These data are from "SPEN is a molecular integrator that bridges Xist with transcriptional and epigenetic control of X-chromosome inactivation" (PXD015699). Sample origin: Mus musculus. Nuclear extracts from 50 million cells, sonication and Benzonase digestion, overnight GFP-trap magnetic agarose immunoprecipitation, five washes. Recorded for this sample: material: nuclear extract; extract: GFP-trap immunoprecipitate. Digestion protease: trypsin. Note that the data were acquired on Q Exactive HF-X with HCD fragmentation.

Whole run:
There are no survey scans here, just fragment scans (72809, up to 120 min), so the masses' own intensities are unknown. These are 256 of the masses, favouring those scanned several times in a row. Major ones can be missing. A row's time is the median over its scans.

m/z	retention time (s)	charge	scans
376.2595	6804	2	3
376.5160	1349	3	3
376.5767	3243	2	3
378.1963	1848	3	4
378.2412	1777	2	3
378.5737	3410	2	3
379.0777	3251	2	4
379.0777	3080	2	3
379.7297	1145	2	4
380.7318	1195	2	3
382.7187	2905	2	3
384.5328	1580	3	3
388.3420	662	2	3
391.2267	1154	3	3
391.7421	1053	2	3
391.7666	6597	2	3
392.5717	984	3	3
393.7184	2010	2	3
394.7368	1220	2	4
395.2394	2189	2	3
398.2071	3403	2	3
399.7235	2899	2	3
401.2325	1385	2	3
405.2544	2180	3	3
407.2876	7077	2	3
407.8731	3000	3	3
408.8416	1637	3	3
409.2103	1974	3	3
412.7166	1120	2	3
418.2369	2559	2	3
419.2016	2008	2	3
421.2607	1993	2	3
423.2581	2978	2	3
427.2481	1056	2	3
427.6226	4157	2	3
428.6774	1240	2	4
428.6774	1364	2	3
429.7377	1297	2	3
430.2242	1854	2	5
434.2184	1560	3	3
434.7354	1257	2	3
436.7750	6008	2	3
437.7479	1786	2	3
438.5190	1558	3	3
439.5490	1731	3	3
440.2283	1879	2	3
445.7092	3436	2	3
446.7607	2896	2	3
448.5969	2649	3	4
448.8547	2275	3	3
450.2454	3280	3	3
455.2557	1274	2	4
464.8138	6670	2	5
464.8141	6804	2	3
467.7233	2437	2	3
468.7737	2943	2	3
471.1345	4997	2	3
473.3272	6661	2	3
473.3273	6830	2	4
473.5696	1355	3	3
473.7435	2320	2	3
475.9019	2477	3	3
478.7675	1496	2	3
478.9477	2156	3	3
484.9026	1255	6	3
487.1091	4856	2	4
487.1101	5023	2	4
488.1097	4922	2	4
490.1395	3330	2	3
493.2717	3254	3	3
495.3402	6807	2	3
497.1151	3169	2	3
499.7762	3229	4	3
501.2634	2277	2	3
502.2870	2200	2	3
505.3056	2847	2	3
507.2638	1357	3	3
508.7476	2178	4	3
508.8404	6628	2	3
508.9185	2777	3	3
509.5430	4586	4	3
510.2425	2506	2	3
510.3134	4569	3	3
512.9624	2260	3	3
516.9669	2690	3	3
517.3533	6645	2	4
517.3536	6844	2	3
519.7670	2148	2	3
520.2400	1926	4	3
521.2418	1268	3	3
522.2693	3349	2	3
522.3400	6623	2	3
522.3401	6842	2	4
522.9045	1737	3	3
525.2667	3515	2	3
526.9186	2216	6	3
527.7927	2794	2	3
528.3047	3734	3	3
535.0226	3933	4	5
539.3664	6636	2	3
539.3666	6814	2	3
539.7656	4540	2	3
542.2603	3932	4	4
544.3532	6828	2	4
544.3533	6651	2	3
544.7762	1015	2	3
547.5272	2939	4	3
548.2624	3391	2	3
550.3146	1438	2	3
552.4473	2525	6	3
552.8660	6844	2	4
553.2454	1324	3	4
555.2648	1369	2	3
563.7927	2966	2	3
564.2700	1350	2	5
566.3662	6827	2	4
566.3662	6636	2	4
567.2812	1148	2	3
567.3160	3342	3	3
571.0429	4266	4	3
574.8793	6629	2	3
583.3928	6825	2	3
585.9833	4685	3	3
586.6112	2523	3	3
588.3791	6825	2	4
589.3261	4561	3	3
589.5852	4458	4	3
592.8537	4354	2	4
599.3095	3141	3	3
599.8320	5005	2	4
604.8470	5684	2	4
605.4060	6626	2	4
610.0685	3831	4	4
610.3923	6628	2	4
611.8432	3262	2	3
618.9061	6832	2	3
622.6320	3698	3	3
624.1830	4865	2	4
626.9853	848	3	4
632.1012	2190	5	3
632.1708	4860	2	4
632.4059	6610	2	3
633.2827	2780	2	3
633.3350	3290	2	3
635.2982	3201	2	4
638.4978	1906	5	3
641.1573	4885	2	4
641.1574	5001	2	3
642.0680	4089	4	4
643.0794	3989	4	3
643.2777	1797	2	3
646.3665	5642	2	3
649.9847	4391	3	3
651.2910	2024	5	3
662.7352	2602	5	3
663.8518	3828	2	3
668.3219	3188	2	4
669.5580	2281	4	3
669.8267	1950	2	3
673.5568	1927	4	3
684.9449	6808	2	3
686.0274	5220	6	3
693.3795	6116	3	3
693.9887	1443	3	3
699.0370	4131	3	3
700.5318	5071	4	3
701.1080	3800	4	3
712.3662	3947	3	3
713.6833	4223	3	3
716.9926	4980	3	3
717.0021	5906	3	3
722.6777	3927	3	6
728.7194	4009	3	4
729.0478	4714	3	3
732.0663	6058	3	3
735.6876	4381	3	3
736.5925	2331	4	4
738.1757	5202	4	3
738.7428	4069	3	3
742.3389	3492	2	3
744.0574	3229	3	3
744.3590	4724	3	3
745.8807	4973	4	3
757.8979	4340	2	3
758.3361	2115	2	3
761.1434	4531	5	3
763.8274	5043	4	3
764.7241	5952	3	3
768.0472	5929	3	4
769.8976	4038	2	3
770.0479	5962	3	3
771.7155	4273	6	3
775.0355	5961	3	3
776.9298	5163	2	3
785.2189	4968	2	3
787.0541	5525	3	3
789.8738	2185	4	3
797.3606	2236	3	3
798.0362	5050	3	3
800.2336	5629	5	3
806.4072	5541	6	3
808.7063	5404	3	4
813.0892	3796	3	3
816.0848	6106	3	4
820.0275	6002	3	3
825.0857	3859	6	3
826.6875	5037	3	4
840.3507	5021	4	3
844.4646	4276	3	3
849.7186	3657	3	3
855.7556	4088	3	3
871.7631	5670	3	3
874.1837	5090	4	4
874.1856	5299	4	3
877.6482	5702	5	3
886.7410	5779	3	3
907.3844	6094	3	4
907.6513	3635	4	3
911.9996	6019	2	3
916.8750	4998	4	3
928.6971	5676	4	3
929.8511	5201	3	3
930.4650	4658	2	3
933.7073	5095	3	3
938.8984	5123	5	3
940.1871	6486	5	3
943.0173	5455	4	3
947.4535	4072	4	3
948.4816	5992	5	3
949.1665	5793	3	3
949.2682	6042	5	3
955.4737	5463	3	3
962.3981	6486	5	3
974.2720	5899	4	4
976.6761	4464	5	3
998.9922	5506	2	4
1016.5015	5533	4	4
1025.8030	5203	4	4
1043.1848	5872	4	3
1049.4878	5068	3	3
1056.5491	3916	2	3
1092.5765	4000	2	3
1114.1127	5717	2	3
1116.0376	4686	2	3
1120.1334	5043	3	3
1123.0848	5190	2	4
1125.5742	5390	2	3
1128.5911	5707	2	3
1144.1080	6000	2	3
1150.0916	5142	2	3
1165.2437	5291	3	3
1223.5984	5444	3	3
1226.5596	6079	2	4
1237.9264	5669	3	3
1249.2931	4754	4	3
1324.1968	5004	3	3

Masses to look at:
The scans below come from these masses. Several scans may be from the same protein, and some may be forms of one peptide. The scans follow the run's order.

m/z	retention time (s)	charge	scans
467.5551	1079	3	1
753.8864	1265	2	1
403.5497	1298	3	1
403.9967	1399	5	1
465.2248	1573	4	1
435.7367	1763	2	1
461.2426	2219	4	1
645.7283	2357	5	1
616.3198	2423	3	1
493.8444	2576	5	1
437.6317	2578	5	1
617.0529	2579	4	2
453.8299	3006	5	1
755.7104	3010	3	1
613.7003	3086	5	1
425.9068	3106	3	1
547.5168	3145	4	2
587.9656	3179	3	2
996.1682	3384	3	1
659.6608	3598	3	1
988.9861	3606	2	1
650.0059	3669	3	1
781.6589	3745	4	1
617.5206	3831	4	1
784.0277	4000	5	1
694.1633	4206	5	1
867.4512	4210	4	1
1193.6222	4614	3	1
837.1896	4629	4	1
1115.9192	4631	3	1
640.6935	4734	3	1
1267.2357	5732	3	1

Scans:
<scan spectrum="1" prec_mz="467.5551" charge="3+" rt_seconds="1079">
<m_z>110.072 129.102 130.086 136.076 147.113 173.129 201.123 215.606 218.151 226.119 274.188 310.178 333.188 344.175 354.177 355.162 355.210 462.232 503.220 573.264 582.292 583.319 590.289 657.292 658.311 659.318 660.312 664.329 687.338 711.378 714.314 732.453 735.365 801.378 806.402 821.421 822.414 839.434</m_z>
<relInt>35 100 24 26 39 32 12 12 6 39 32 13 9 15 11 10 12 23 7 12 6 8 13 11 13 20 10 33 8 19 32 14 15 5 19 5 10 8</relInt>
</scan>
Candidates:
* SSRDGPGGPQEASR: 99%
Fragment matches:
333.188 y3
462.232 y4
590.289 y5
687.338 y6
344.175 y6(2+)
801.378 y8
503.220 b5
657.292 b7
714.314 b8
573.264 y5-NH3

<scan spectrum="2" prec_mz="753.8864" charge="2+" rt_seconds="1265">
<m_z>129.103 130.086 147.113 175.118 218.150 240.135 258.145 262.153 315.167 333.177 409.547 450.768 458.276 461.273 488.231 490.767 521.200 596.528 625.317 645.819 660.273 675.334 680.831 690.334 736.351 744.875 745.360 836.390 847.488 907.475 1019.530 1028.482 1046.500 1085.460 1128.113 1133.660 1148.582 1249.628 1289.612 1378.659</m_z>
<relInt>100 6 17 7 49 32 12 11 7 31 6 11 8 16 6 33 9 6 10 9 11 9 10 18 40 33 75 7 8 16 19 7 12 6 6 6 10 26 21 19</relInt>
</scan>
Candidates:
* KETEGDVTSVKDAK: 99%
Fragment matches:
147.113 y1
218.150 y2
333.177 y3
461.273 y4
847.488 y8
1019.530 y10
1148.582 y11
1249.628 y12
625.317 y12(2+)
1378.659 y13
258.145 b2
488.231 b4
660.273 b6
1046.500 b10
1289.612 b12
680.831 b13(2+)
129.103 y1-H2O
130.086 y1-NH3
315.167 y3-H2O
240.135 b2-H2O
1028.482 b10-H2O
744.875 precursor-H2O(2+)
745.360 precursor-NH3(2+)

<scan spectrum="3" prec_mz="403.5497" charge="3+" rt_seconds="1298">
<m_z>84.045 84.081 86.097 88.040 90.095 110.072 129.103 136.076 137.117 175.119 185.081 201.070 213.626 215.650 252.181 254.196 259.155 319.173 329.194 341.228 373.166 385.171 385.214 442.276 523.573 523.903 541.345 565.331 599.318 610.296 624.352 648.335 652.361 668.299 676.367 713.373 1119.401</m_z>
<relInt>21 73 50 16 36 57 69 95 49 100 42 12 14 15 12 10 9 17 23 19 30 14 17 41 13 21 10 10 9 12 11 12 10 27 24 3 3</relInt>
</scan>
Candidates:
* K(+8.01)ETEGDVTSVK(+8.01): 80%
Fragment matches:
254.196 y2
341.228 y3
442.276 y4
541.345 y5
668.299 b6
137.117 y1-H2O
84.045 Imm-E-H2O
88.040 Imm-D

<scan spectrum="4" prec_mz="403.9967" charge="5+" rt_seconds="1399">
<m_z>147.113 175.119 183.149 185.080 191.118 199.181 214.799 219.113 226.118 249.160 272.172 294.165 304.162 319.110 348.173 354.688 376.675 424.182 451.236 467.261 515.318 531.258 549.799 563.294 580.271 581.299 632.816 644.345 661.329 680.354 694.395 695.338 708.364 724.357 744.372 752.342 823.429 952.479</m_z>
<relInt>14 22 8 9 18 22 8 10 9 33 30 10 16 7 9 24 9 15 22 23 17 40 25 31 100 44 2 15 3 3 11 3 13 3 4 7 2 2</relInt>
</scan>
Candidates:
* RHEQSGGPEHGPDRGPFR: 90%
Fragment matches:
175.119 y1
451.236 y8(2+)
632.816 y11(2+)
661.329 y12(2+)
294.165 b2
752.342 b7
376.675 b7(2+)
724.357 y14-H2O(2+)

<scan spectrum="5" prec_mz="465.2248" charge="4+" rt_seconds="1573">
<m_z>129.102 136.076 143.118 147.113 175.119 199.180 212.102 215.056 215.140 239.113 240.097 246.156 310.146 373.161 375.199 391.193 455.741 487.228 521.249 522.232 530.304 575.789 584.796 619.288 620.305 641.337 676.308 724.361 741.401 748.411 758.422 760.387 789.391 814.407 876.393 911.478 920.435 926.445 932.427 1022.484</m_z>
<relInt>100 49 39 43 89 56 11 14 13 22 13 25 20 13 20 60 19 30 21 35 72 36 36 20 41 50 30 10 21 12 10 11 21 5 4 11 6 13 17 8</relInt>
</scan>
Candidates:
* GDTRGPPNHHLGPMSER: 99%
Fragment matches:
175.119 y1
391.193 y3
522.232 y4
619.288 y5
310.146 y5(2+)
676.308 y6
789.391 y7
926.445 y8
487.228 b5
932.427 b9
620.305 b12(2+)

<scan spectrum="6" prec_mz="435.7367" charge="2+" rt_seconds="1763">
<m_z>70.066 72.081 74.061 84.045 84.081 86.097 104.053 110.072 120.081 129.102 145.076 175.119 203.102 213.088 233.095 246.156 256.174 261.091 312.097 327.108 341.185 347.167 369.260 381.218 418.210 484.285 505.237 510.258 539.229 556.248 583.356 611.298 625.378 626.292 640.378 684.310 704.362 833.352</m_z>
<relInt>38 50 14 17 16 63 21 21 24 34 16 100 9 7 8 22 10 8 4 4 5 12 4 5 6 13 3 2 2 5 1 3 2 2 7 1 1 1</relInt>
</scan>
Candidates:
* ETGVDLTK(+8.01): 90%
Fragment matches:
256.174 y2
369.260 y3
484.285 y4
583.356 y5
640.378 y6
213.088 b2-H2O
203.102 a2
72.081 Imm-V
74.061 Imm-T
84.045 Imm-E-H2O
86.097 Imm-L/I

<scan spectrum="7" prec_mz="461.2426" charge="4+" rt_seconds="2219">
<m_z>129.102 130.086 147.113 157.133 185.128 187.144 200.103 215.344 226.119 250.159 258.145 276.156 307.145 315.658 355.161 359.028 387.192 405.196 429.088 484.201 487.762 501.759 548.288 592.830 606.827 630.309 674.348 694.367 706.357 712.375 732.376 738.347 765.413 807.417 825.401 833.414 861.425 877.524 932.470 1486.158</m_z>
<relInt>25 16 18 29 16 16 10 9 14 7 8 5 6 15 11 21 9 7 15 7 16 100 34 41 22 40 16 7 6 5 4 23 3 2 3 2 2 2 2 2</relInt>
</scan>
Candidates:
* LREFEGRGGPLPQEEK: 90%
Fragment matches:
147.113 y1
276.156 y2
405.196 y3
630.309 y5
315.658 y5(2+)
501.759 b9(2+)
606.827 b11(2+)
129.102 y1-H2O
130.086 y1-NH3
258.145 y2-H2O
387.192 y3-H2O
307.145 y5-NH3(2+)
226.119 PQ internal
355.161 PQE internal
484.201 PQEE internal

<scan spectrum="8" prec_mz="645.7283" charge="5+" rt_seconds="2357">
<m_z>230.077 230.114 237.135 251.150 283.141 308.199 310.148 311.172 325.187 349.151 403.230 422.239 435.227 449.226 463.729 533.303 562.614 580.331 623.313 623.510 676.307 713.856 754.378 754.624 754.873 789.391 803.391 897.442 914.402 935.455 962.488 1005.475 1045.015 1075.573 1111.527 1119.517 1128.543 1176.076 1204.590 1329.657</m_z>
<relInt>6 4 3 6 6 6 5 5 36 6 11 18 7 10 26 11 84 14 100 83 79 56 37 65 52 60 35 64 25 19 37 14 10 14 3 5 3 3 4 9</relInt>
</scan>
Relative to scan 5, the neutral mass is about 1366.74 Da heavier. Recurring here: scan 5's y5(2+), y6 and y7.
Candidates:
* IPPLNPGQGPGPNKGDTRGPPNHHLGPMSER: 90%
Fragment matches:
310.148 y5(2+)
676.307 y6
789.391 y7
463.729 y8(2+)
562.614 y15(3+)
1176.076 y22(2+)
1204.590 y23(2+)
803.391 y23(3+)
897.442 y26(3+)
935.455 y27(3+)
308.199 b3
283.141 PGQ internal
325.187 PLN internal
422.239 PPLN internal

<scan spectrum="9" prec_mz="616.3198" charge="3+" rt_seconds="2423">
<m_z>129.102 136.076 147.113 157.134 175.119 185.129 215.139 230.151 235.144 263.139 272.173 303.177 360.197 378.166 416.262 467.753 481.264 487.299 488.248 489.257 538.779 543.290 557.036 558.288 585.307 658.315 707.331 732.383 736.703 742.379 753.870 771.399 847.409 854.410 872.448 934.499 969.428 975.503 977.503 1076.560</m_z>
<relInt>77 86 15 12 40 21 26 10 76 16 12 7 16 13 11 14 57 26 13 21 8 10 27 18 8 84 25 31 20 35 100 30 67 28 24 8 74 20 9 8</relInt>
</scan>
Candidates:
* RETGVDLTKDNMALQR: 99%
Fragment matches:
175.119 y1
303.177 y2
416.262 y3
487.299 y4
732.383 y6
847.409 y7
975.503 y8
1076.560 y9
538.779 y9(2+)
543.290 b5
658.315 b6
771.399 b7
872.448 b8
558.288 b10(2+)
263.139 b5-H2O(2+)

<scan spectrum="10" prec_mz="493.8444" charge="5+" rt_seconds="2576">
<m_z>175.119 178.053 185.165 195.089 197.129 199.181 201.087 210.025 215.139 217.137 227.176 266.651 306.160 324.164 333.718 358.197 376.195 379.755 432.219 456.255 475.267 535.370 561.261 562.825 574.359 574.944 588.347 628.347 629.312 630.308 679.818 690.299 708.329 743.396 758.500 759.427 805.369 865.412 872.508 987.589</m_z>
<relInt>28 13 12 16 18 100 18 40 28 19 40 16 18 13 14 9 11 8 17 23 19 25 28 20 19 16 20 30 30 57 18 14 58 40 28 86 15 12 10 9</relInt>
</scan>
Candidates:
* GPHPPSGLLGHGPQEMRGPQEMR: 90%
Fragment matches:
175.119 y1
306.160 y2
679.818 y11(2+)
708.329 y12(2+)
805.369 y14(2+)
574.944 y15(3+)
630.308 b7

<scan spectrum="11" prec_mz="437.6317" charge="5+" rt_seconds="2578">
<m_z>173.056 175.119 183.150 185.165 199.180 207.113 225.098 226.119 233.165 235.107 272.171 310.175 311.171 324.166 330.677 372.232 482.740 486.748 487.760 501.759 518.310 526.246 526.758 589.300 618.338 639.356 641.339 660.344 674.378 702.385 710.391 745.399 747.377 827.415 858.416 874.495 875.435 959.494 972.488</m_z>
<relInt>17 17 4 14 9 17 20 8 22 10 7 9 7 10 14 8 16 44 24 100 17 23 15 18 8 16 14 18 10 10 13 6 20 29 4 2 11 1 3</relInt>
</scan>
Compared with scan 7, this peptide measures about 342.18 Da heavier. Recurring here: that scan's b9(2+). Shifted by that mass, divided by the ion's charge: that scan's y2 to 618.338 (y4 here), y3 to 747.377 (y5 here), y5 to 972.488 (y7 here), y5(2+) to 486.748 (y7(2+) here).
Candidates:
* LREFEGRGGPLPQEEKWR: 90%
Fragment matches:
175.119 y1
618.338 y4
747.377 y5
875.435 y6
972.488 y7
486.748 y7(2+)
501.759 b9(2+)
858.416 y6-NH3

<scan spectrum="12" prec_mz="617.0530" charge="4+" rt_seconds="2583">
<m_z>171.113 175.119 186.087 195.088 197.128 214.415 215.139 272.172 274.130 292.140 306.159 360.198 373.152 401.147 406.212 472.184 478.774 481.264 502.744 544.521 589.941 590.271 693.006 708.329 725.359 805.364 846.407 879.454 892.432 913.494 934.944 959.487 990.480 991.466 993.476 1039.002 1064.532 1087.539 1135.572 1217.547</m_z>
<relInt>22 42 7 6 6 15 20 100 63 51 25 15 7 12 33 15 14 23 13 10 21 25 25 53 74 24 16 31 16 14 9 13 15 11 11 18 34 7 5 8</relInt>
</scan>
The same neutral mass as scan 10, in a different charge state and at about the same time. Shared peaks include that scan's y1, y2, y12(2+) and y14(2+).
Candidates:
* GPHPPSGLLGHGPQEMRGPQEMR: 90%
Fragment matches:
175.119 y1
306.159 y2
502.744 y8(2+)
708.329 y12(2+)
805.364 y14(2+)
990.480 y18(2+)
1039.002 y19(2+)
693.006 y19(3+)
1087.539 y20(2+)
725.359 y20(3+)
292.140 b3
913.494 b10
274.130 b3-H2O
171.113 GL internal
195.088 GH internal

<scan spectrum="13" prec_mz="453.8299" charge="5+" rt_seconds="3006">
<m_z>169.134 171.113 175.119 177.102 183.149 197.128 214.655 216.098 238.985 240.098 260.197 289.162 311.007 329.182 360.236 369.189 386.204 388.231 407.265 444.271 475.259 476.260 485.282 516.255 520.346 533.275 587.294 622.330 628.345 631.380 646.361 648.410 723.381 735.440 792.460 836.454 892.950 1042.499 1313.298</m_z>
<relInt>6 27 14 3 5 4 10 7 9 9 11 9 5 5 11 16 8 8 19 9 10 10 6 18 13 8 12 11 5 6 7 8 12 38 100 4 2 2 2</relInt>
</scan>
Candidates:
* RPDFAQQQAMQQLTFDGKR: 99%
Fragment matches:
175.119 y1
360.236 y3
475.259 y4
622.330 y5
723.381 y6
836.454 y7
369.189 b3
516.255 b4
587.294 b5
1042.499 b9
Apparently also in the isolation window: LGSQIFIK/2 at m/z 453.28, with b2 171.113, y2 260.197, b4 386.204, y3 407.265, y4 520.346, y5 648.410, y6 735.440, y7 792.460

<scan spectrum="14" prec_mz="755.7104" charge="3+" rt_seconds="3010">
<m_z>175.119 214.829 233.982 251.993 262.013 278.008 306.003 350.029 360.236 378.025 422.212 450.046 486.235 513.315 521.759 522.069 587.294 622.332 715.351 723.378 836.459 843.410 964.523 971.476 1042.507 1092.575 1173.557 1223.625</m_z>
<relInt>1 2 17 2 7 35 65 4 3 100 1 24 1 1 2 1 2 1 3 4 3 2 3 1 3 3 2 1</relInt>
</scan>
The same neutral mass as scan 13, at another charge and at about the same time. Shared peaks include that scan's b5, b9, y1, y3, y5, y6 and y7.
Candidates:
* RPDFAQQQAMQQLTFDGKR: 90%
Fragment matches:
175.119 y1
360.236 y3
622.332 y5
723.378 y6
836.459 y7
964.523 y8
1092.575 y9
1223.625 y10
587.294 b5
715.351 b6
843.410 b7
422.212 b7(2+)
971.476 b8
486.235 b8(2+)
1042.507 b9
521.759 b9(2+)
1173.557 b10

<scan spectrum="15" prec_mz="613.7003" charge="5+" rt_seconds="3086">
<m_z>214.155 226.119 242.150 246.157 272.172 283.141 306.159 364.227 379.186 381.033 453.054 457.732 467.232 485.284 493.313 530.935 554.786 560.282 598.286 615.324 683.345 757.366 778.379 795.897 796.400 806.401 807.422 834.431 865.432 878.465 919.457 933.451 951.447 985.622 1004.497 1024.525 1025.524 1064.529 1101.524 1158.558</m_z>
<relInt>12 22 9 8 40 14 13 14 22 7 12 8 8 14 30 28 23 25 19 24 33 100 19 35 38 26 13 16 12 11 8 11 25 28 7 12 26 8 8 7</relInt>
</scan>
Candidates:
* GMQGPPGPRENQGPAPQGLMIGHPPQEMR: 90%
Fragment matches:
306.159 y2
757.366 y6
379.186 y6(2+)
951.447 y8
1064.529 y9
598.286 y10(2+)
683.345 y12(2+)
795.897 y14(2+)
530.935 y14(3+)
865.432 y24(3+)
226.119 GPA internal
283.141 QGP internal
796.400 y14(2+) 13C

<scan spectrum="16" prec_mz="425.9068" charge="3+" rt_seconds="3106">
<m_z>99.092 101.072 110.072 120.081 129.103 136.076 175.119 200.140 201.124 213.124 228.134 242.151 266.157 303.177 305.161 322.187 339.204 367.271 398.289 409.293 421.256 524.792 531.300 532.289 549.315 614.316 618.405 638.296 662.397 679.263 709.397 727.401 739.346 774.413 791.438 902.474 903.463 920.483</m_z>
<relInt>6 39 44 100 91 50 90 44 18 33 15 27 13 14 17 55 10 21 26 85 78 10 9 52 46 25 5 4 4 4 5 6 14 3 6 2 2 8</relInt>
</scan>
Candidates:
* NLKEELQVFR: 99%
Fragment matches:
175.119 y1
322.187 y2
421.256 y3
549.315 y4
662.397 y5
791.438 y6
920.483 y7
524.792 y8(2+)
228.134 b2
614.316 b5
727.401 b6
305.161 y2-NH3
531.300 y4-H2O
532.289 y4-NH3
774.413 y6-NH3
902.474 y7-H2O
903.463 y7-NH3
339.204 b3-NH3
200.140 a2
242.151 LQ internal
101.072 Imm-Q
120.081 Imm-F

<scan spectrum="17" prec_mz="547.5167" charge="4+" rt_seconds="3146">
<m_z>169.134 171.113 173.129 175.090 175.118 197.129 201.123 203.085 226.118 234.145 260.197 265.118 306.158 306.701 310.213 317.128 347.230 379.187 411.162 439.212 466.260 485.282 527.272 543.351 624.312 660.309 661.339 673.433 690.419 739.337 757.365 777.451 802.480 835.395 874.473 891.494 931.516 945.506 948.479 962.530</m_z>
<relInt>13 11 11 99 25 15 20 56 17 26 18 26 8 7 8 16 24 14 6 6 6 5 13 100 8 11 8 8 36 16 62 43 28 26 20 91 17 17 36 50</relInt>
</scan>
Relative to scan 15, the neutral mass is about 877.43 Da lighter. Recurring here: that scan's y2, y6 and y6(2+).
Candidates:
* ENQGPAPQGLMIGHPPQEMR: 60%
Fragment matches:
175.118 y1
306.158 y2
660.309 y5
757.365 y6
379.187 y6(2+)
411.162 b4-H2O

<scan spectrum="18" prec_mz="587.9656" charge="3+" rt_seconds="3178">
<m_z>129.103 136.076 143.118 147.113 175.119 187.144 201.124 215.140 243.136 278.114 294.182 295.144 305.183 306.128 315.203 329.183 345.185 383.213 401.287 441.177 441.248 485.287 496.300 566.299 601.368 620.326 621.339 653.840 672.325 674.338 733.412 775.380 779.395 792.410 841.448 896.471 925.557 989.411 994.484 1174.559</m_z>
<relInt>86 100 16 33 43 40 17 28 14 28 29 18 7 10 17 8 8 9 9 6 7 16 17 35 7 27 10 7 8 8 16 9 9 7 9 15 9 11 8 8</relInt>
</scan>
Candidates:
* TLKEDSTQEAAVLNGVS: 90%
Fragment matches:
215.140 b2
674.338 b6
775.380 b7
1174.559 b11
779.395 b15(2+)
841.448 y9-H2O
187.144 a2

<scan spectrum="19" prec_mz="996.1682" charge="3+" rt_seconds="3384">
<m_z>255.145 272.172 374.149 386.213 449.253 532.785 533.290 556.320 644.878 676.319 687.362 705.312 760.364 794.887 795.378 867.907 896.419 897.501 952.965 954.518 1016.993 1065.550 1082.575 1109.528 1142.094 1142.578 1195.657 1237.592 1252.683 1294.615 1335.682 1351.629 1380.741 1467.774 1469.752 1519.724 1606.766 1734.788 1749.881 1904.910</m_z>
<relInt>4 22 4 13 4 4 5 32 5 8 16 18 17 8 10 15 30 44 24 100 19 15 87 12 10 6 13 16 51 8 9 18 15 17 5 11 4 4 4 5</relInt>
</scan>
Candidates:
* GMQGPPHPHGIQGGPASQGIQGPLMGLNPR: 99%
Fragment matches:
272.172 y2
386.213 y3
556.320 y5
687.362 y6
897.501 y8
449.253 y8(2+)
954.518 y9
1082.575 y10
1195.657 y11
1252.683 y12
1380.741 y13
1467.774 y14
1335.682 y27(2+)
374.149 b4
705.312 b7
1109.528 b11
1237.592 b12
1294.615 b13
1351.629 b14
676.319 b14(2+)
1519.724 b16
760.364 b16(2+)
1606.766 b17
867.907 b18(2+)
896.419 b19(2+)
1904.910 b20
952.965 b20(2+)
1016.993 b21(2+)
255.145 y2-NH3
1065.550 y10-NH3

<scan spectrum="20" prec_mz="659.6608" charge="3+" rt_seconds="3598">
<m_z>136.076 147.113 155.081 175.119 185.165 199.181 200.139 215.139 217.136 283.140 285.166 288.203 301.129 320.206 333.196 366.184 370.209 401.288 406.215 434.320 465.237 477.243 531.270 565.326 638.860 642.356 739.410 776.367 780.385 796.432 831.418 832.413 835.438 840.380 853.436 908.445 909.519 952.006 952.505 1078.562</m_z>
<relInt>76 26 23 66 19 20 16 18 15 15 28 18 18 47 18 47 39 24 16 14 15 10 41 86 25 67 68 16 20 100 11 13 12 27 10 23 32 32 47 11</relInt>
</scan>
Candidates:
* GMQGPPPQGSMLGPPQELR: 90%
Fragment matches:
175.119 y1
288.203 y2
642.356 y5
739.410 y6
370.209 y6(2+)
796.432 y7
909.519 y8
283.140 QGP internal
477.243 PPPQG internal

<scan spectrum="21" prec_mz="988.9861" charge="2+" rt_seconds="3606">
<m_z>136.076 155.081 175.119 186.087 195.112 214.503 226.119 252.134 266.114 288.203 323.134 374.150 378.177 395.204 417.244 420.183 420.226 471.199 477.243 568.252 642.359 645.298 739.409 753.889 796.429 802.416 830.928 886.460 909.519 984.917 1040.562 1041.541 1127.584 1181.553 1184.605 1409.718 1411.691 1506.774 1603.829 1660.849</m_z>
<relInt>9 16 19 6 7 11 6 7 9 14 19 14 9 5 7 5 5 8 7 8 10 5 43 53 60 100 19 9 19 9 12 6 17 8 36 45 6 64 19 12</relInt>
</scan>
Same neutral mass as scan 20, at another charge and at about the same time. Shared peaks include that scan's y1, y2, y5, y6, y7 and y8.
Candidates:
* GMQGPPPQGSMLGPPQELR: 99%
Fragment matches:
175.119 y1
288.203 y2
417.244 y3
642.359 y5
739.409 y6
796.429 y7
909.519 y8
1040.562 y9
1127.584 y10
1184.605 y11
1409.718 y13
1506.774 y14
753.889 y14(2+)
1603.829 y15
802.416 y15(2+)
1660.849 y16
830.928 y16(2+)
374.150 b4
471.199 b5
568.252 b6
1181.553 b12
155.081 GP internal
186.087 QG internal
195.112 PP internal
226.119 PQ internal
252.134 GPP internal
420.226 PPPQ internal
477.243 PPPQG internal

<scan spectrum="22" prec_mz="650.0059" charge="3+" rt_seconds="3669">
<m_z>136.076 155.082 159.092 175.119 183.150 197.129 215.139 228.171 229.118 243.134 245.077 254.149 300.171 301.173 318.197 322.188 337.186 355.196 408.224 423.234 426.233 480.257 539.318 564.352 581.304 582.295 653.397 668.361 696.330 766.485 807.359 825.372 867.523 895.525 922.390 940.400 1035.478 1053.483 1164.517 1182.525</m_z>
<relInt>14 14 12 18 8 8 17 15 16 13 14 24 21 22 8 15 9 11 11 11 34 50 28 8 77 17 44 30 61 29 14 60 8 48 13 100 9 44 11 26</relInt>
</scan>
Candidates:
* KVPGVTAIELDEDTGTFR: 99%
Fragment matches:
175.119 y1
322.188 y2
423.234 y3
480.257 y4
581.304 y5
696.330 y6
825.372 y7
940.400 y8
1053.483 y9
1182.525 y10
228.171 b2
653.397 b7
766.485 b8
895.525 b9
807.359 y7-H2O
922.390 y8-H2O
1035.478 y9-H2O
1164.517 y10-H2O
564.352 b6-H2O
318.197 b7-H2O(2+)
867.523 a9
155.082 PG internal
197.129 VP internal
215.139 IE-CO internal
229.118 LD internal
243.134 IE internal
245.077 DE internal
254.149 VPG internal
355.196 PGVT internal
426.233 PGVTA internal
539.318 PGVTAI internal

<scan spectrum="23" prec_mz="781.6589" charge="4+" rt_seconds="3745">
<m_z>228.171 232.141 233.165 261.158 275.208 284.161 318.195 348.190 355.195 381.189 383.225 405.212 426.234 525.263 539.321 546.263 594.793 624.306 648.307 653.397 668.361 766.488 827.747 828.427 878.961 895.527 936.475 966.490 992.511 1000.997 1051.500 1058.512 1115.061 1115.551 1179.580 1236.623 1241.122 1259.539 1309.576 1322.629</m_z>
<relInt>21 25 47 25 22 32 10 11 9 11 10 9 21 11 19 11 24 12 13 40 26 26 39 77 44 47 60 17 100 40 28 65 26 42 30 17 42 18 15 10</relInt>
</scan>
Against scan 22, the neutral mass is about 1175.61 Da heavier. Shared peaks include scan 22's b2, b7, b8 and b9.
Candidates:
* KVPGVTAIELDEDTGTFRIYGESAEAVKK: 90%
Fragment matches:
275.208 y2
828.427 y15(2+)
878.961 y16(2+)
936.475 y17(2+)
1000.997 y18(2+)
1058.512 y19(2+)
1115.061 y20(2+)
1179.580 y21(2+)
228.171 b2
653.397 b7
766.488 b8
895.527 b9
318.195 b7-H2O(2+)
355.195 PGVT internal
426.234 PGVTA internal
539.321 PGVTAI internal

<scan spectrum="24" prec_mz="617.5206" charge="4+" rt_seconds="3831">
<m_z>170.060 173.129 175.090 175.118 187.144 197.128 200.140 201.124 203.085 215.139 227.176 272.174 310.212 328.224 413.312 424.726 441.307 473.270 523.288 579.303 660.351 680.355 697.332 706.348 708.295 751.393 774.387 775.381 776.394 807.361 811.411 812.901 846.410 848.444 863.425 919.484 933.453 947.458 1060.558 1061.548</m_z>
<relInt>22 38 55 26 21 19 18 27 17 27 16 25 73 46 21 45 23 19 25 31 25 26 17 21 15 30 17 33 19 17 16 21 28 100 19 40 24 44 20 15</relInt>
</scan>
Candidates:
* AMTWSHNDMWM(+15.99)LTADHGGYVK: 80%
* AMTWSHNDM(+15.99)WMLTADHGGYVK: 10%
The doubt is over which residue is modified.
Fragment matches under the best match:
523.288 y5
660.351 y6
775.381 y7
846.410 y8
947.458 y9
697.332 y12(2+)
203.085 b2
175.090 a2

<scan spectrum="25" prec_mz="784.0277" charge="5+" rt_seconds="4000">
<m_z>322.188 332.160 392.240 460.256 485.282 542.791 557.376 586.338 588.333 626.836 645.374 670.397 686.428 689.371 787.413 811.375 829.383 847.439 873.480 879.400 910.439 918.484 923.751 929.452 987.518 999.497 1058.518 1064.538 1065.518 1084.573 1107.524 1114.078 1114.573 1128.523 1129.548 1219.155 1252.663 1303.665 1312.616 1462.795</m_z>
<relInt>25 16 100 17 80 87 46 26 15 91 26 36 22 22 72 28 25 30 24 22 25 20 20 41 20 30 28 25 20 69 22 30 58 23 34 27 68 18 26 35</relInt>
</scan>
Candidates:
* KVPYAKPIPAQFQQAWMQNKVPIPAPNEVLNDRK: 60%
Fragment matches:
645.374 y5
873.480 y7
987.518 y8
1084.573 y9
542.791 y9(2+)
1252.663 y11
626.836 y11(2+)
1462.795 y13
1114.078 b19(2+)
670.397 b6-NH3
1219.155 b21-NH3(2+)
332.160 PYA internal
460.256 PYAK internal
1114.573 b19(2+) 13C

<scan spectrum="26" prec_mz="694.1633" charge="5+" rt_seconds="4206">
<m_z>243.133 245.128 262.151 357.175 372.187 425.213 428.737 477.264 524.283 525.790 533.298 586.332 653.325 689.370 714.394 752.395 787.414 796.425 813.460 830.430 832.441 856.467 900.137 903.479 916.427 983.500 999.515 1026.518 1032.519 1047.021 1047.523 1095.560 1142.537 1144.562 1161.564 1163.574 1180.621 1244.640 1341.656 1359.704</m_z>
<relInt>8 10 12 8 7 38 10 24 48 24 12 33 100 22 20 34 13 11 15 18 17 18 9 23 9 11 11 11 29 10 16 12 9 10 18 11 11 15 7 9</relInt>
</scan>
Candidates:
* QVPFNEVRLPPPPDIKKEISEGDEVEVYSR: 60%
Fragment matches:
262.151 y2
425.213 y3
524.283 y4
653.325 y5
752.395 y6
1047.021 y18(2+)
1095.560 y19(2+)
245.128 y2-NH3
533.298 b9-H2O(2+)
1047.523 y18(2+) 13C

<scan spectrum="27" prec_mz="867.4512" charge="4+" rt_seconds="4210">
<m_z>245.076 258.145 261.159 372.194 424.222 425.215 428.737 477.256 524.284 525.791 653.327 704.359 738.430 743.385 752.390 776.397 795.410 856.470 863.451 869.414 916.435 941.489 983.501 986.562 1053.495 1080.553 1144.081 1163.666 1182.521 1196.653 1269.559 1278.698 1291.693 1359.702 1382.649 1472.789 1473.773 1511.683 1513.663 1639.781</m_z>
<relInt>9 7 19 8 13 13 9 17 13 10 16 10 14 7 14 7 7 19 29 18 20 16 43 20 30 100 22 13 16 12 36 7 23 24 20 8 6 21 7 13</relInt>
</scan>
Candidates:
* QVPFNEVRLPPPPDIKKEISEGDEVEVYSR: 90%
Fragment matches:
425.215 y3
524.284 y4
653.327 y5
752.390 y6
1053.495 y9
1182.521 y10
1269.559 y11
1382.649 y12
1511.683 y13
1639.781 y14
1144.081 y20(2+)
795.410 y21(3+)
1080.553 y28(3+)
245.076 DE internal
258.145 KE internal
743.385 PFNEVR internal

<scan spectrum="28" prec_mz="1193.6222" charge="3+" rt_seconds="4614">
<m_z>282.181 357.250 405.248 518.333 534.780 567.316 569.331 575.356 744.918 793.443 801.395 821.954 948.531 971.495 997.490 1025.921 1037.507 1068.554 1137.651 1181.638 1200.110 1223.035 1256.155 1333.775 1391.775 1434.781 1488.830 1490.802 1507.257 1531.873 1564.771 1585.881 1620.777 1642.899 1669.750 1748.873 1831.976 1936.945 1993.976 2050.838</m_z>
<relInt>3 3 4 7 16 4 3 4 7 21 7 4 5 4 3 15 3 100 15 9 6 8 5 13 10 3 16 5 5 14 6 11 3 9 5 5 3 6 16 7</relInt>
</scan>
Candidates:
* APLLGDGPRAPFNQEGQSTGPPPLIPGLGQQGAQGR: 90%
Fragment matches:
801.395 y8
971.495 y10
1068.554 y11
534.780 y11(2+)
1181.638 y12
1391.775 y14
1488.830 y15
744.918 y15(2+)
1585.881 y16
793.443 y16(2+)
1642.899 y17
821.954 y17(2+)
282.181 b3
567.316 b6
948.531 b10
1748.873 b17
1936.945 b19
1993.976 b20
997.490 b20(2+)
1256.155 b25(2+)
1037.507 b21-NH3(2+)
405.248 PPPL internal
518.333 PPPLI internal
575.356 PPLIPG internal
Apparently also in the isolation window: SQKEEDEQEDLTKDMEDPTPVPNIEEVVLPK/3 at m/z 1194.58, with y3 357.250, y10 1137.651, y12 1333.775, y14 1531.873, b17 2050.838

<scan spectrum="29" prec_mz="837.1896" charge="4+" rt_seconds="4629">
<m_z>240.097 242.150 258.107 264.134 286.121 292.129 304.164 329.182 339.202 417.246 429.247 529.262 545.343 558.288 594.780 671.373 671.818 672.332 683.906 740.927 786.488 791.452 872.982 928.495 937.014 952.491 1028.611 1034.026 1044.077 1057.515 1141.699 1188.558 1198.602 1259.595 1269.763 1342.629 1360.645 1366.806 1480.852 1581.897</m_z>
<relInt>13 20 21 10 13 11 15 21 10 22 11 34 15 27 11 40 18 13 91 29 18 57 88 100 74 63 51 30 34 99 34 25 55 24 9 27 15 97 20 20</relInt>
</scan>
Candidates:
* KTQAEIEQEMATLQYTNPQLLEQLKIER: 99%
Fragment matches:
304.164 y2
417.246 y3
545.343 y4
786.488 y6
1028.611 y8
1141.699 y9
1269.763 y10
1366.806 y11
683.906 y11(2+)
1480.852 y12
740.927 y12(2+)
1581.897 y13
791.452 y13(2+)
872.982 y14(2+)
937.014 y15(2+)
1044.077 y17(2+)
429.247 b4
558.288 b5
671.373 b6
1057.515 b9
529.262 b9(2+)
1188.558 b10
594.780 b10(2+)
1259.595 b11
1360.645 b12
928.495 y15-NH3(2+)
1342.629 b12-H2O
671.818 b12-H2O(2+)
240.097 EQ-H2O internal
242.150 LQ internal
258.107 EQ internal
264.134 QY-CO internal
292.129 QY internal
339.202 PQL internal

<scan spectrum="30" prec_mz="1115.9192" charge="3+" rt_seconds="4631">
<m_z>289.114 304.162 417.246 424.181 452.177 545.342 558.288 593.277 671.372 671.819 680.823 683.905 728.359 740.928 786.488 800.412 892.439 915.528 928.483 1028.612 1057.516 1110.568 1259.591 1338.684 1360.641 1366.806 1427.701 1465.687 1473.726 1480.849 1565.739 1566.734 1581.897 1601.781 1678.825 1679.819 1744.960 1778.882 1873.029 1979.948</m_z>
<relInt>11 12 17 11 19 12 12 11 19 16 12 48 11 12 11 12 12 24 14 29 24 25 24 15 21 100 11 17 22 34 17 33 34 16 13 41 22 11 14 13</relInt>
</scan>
The same neutral mass as scan 29, at another charge and at about the same time. Recurring here: scan 29's y4, y6, y8, y11, y11(2+), y12, y12(2+) and y13.
Candidates:
* KTQAEIEQEMATLQYTNPQLLEQLKIER: 99%
Fragment matches:
304.162 y2
417.246 y3
545.342 y4
786.488 y6
915.528 y7
1028.612 y8
1366.806 y11
683.905 y11(2+)
1480.849 y12
740.928 y12(2+)
1581.897 y13
1744.960 y14
1873.029 y15
558.288 b5
671.372 b6
800.412 b7
928.483 b8
1057.516 b9
1259.591 b11
1360.641 b12
680.823 b12(2+)
1473.726 b13
1601.781 b14
1979.948 b17
671.819 b12-H2O(2+)
728.359 b13-H2O(2+)
Apparently also in the isolation window: SSNYVLTDEQSLWIEDTTK/2 at m/z 1115.03, with b3 289.114, b4 452.177, y5 593.277, y7 892.439, y13 1565.739, y14 1678.825

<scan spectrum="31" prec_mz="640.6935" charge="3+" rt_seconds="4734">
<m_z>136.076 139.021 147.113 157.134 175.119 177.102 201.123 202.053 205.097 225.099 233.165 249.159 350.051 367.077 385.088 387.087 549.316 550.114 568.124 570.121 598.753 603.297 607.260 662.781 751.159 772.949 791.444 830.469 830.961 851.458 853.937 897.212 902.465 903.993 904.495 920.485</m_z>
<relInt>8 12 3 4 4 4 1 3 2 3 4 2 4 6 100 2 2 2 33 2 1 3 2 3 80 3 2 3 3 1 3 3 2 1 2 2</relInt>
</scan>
Relative to scan 16, this peptide measures about 644.36 Da heavier. The peaks in common include that scan's y1, y4, y6 and y7.
Candidates:
* LFDIRNLKEELQVFR: 90%
Fragment matches:
175.119 y1
549.316 y4
791.444 y6
920.485 y7
772.949 y12(2+)
830.469 y13(2+)
903.993 y14(2+)
902.465 y7-H2O
233.165 a2
904.495 y14(2+) 13C

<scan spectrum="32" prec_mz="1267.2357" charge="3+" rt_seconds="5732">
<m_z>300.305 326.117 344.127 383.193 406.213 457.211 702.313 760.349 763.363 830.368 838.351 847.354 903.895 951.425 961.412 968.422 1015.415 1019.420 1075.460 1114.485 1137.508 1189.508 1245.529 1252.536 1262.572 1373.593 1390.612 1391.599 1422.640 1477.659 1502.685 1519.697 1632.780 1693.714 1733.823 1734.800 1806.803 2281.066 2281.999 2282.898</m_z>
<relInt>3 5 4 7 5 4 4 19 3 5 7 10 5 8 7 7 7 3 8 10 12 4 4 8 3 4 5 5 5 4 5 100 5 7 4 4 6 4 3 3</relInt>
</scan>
Candidates:
* LAMEQEQMGKDESSEIEMTIPGLDWGMEEVMQK: 99%
Fragment matches:
406.213 y3
763.363 y6
951.425 y8
1137.508 y9
1252.536 y10
1422.640 y12
1519.697 y13
760.349 y13(2+)
1632.780 y14
1733.823 y15
702.313 b6
830.368 b7
961.412 b8
1390.612 b12
1693.714 b15
847.354 b15(2+)
1806.803 b16
903.895 b16(2+)
968.422 b17(2+)
1502.685 y13-NH3
1373.593 b12-NH3
838.351 b15-H2O(2+)
1075.460 b19-H2O(2+)
383.193 PGLD internal

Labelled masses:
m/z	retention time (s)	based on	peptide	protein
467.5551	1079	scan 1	SSRDGPGGPQEASR	Pak4
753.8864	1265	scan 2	KETEGDVTSVKDAK	Cct8
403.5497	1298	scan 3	K(+8.01)ETEGDVTSVK(+8.01) (uncertain)	Cct8, if the peptide is right
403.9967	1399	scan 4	RHEQSGGPEHGPDRGPFR	Wdr33
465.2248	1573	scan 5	GDTRGPPNHHLGPMSER	Wdr33
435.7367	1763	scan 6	ETGVDLTK(+8.01)	Hspa9
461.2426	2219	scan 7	LREFEGRGGPLPQEEK	Wdr33
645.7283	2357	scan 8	IPPLNPGQGPGPNKGDTRGPPNHHLGPMSER	Wdr33
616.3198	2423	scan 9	RETGVDLTKDNMALQR	Hspa9
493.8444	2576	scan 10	GPHPPSGLLGHGPQEMRGPQEMR	Wdr33
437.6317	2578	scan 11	LREFEGRGGPLPQEEKWR	Wdr33
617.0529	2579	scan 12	GPHPPSGLLGHGPQEMRGPQEMR	Wdr33
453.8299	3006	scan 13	RPDFAQQQAMQQLTFDGKR	Wdr33
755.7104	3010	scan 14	RPDFAQQQAMQQLTFDGKR	Wdr33
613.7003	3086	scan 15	GMQGPPGPRENQGPAPQGLMIGHPPQEMR	Wdr33
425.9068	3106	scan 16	NLKEELQVFR	Wdr33
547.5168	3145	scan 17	ENQGPAPQGLMIGHPPQEMR (uncertain)	Wdr33, if the peptide is right
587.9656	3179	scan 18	TLKEDSTQEAAVLNGVS	Fxr1
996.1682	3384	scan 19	GMQGPPHPHGIQGGPASQGIQGPLMGLNPR	Wdr33
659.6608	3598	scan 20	GMQGPPPQGSMLGPPQELR	Wdr33
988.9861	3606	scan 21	GMQGPPPQGSMLGPPQELR	Wdr33
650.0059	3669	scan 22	KVPGVTAIELDEDTGTFR	Fxr1
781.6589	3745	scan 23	KVPGVTAIELDEDTGTFRIYGESAEAVKK	Fxr1
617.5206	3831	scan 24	AMTWSHNDMWM(+15.99)LTADHGGYVK (site uncertain)	Wdr33
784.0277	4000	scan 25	KVPYAKPIPAQFQQAWMQNKVPIPAPNEVLNDRK (uncertain)	Wdr33, if the peptide is right
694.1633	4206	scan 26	QVPFNEVRLPPPPDIKKEISEGDEVEVYSR (uncertain)	Fxr1, if the peptide is right
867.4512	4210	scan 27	QVPFNEVRLPPPPDIKKEISEGDEVEVYSR	Fxr1
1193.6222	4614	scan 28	APLLGDGPRAPFNQEGQSTGPPPLIPGLGQQGAQGR	Wdr33
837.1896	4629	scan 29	KTQAEIEQEMATLQYTNPQLLEQLKIER	Wdr33
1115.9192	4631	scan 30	KTQAEIEQEMATLQYTNPQLLEQLKIER	Wdr33
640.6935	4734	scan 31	LFDIRNLKEELQVFR	Wdr33
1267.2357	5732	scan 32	LAMEQEQMGKDESSEIEMTIPGLDWGMEEVMQK	Wdr33

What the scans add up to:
- Scans 4, 5, 7, 8, 10, 11, 12, 13, 14, 15, 16, 19, 20, 21, 24, 28, 29, 30, 31 and 32: 16 peptides of pre-mRNA 3' end processing protein WDR33 (Wdr33, Q8K4P0). These scans cover residues 29-47, 166-186, 314-328, 452-484, 536-563, 747-847, 901-985 and 1022-1039 of its 1330 residues. Scans 17 and 25 may belong here too.
- Scans 6 and 9: 2 peptides of Stress-70 protein, mitochondrial (Hspa9, P38647). These scans cover residues 292-307 of its 679 residues.
- Scans 18, 22, 23 and 27: 4 peptides of RNA-binding protein FXR1 (Fxr1, Q61584). These scans cover residues 41-70, 246-274 and 661-677 of its 677 residues. Scan 26 may belong here too.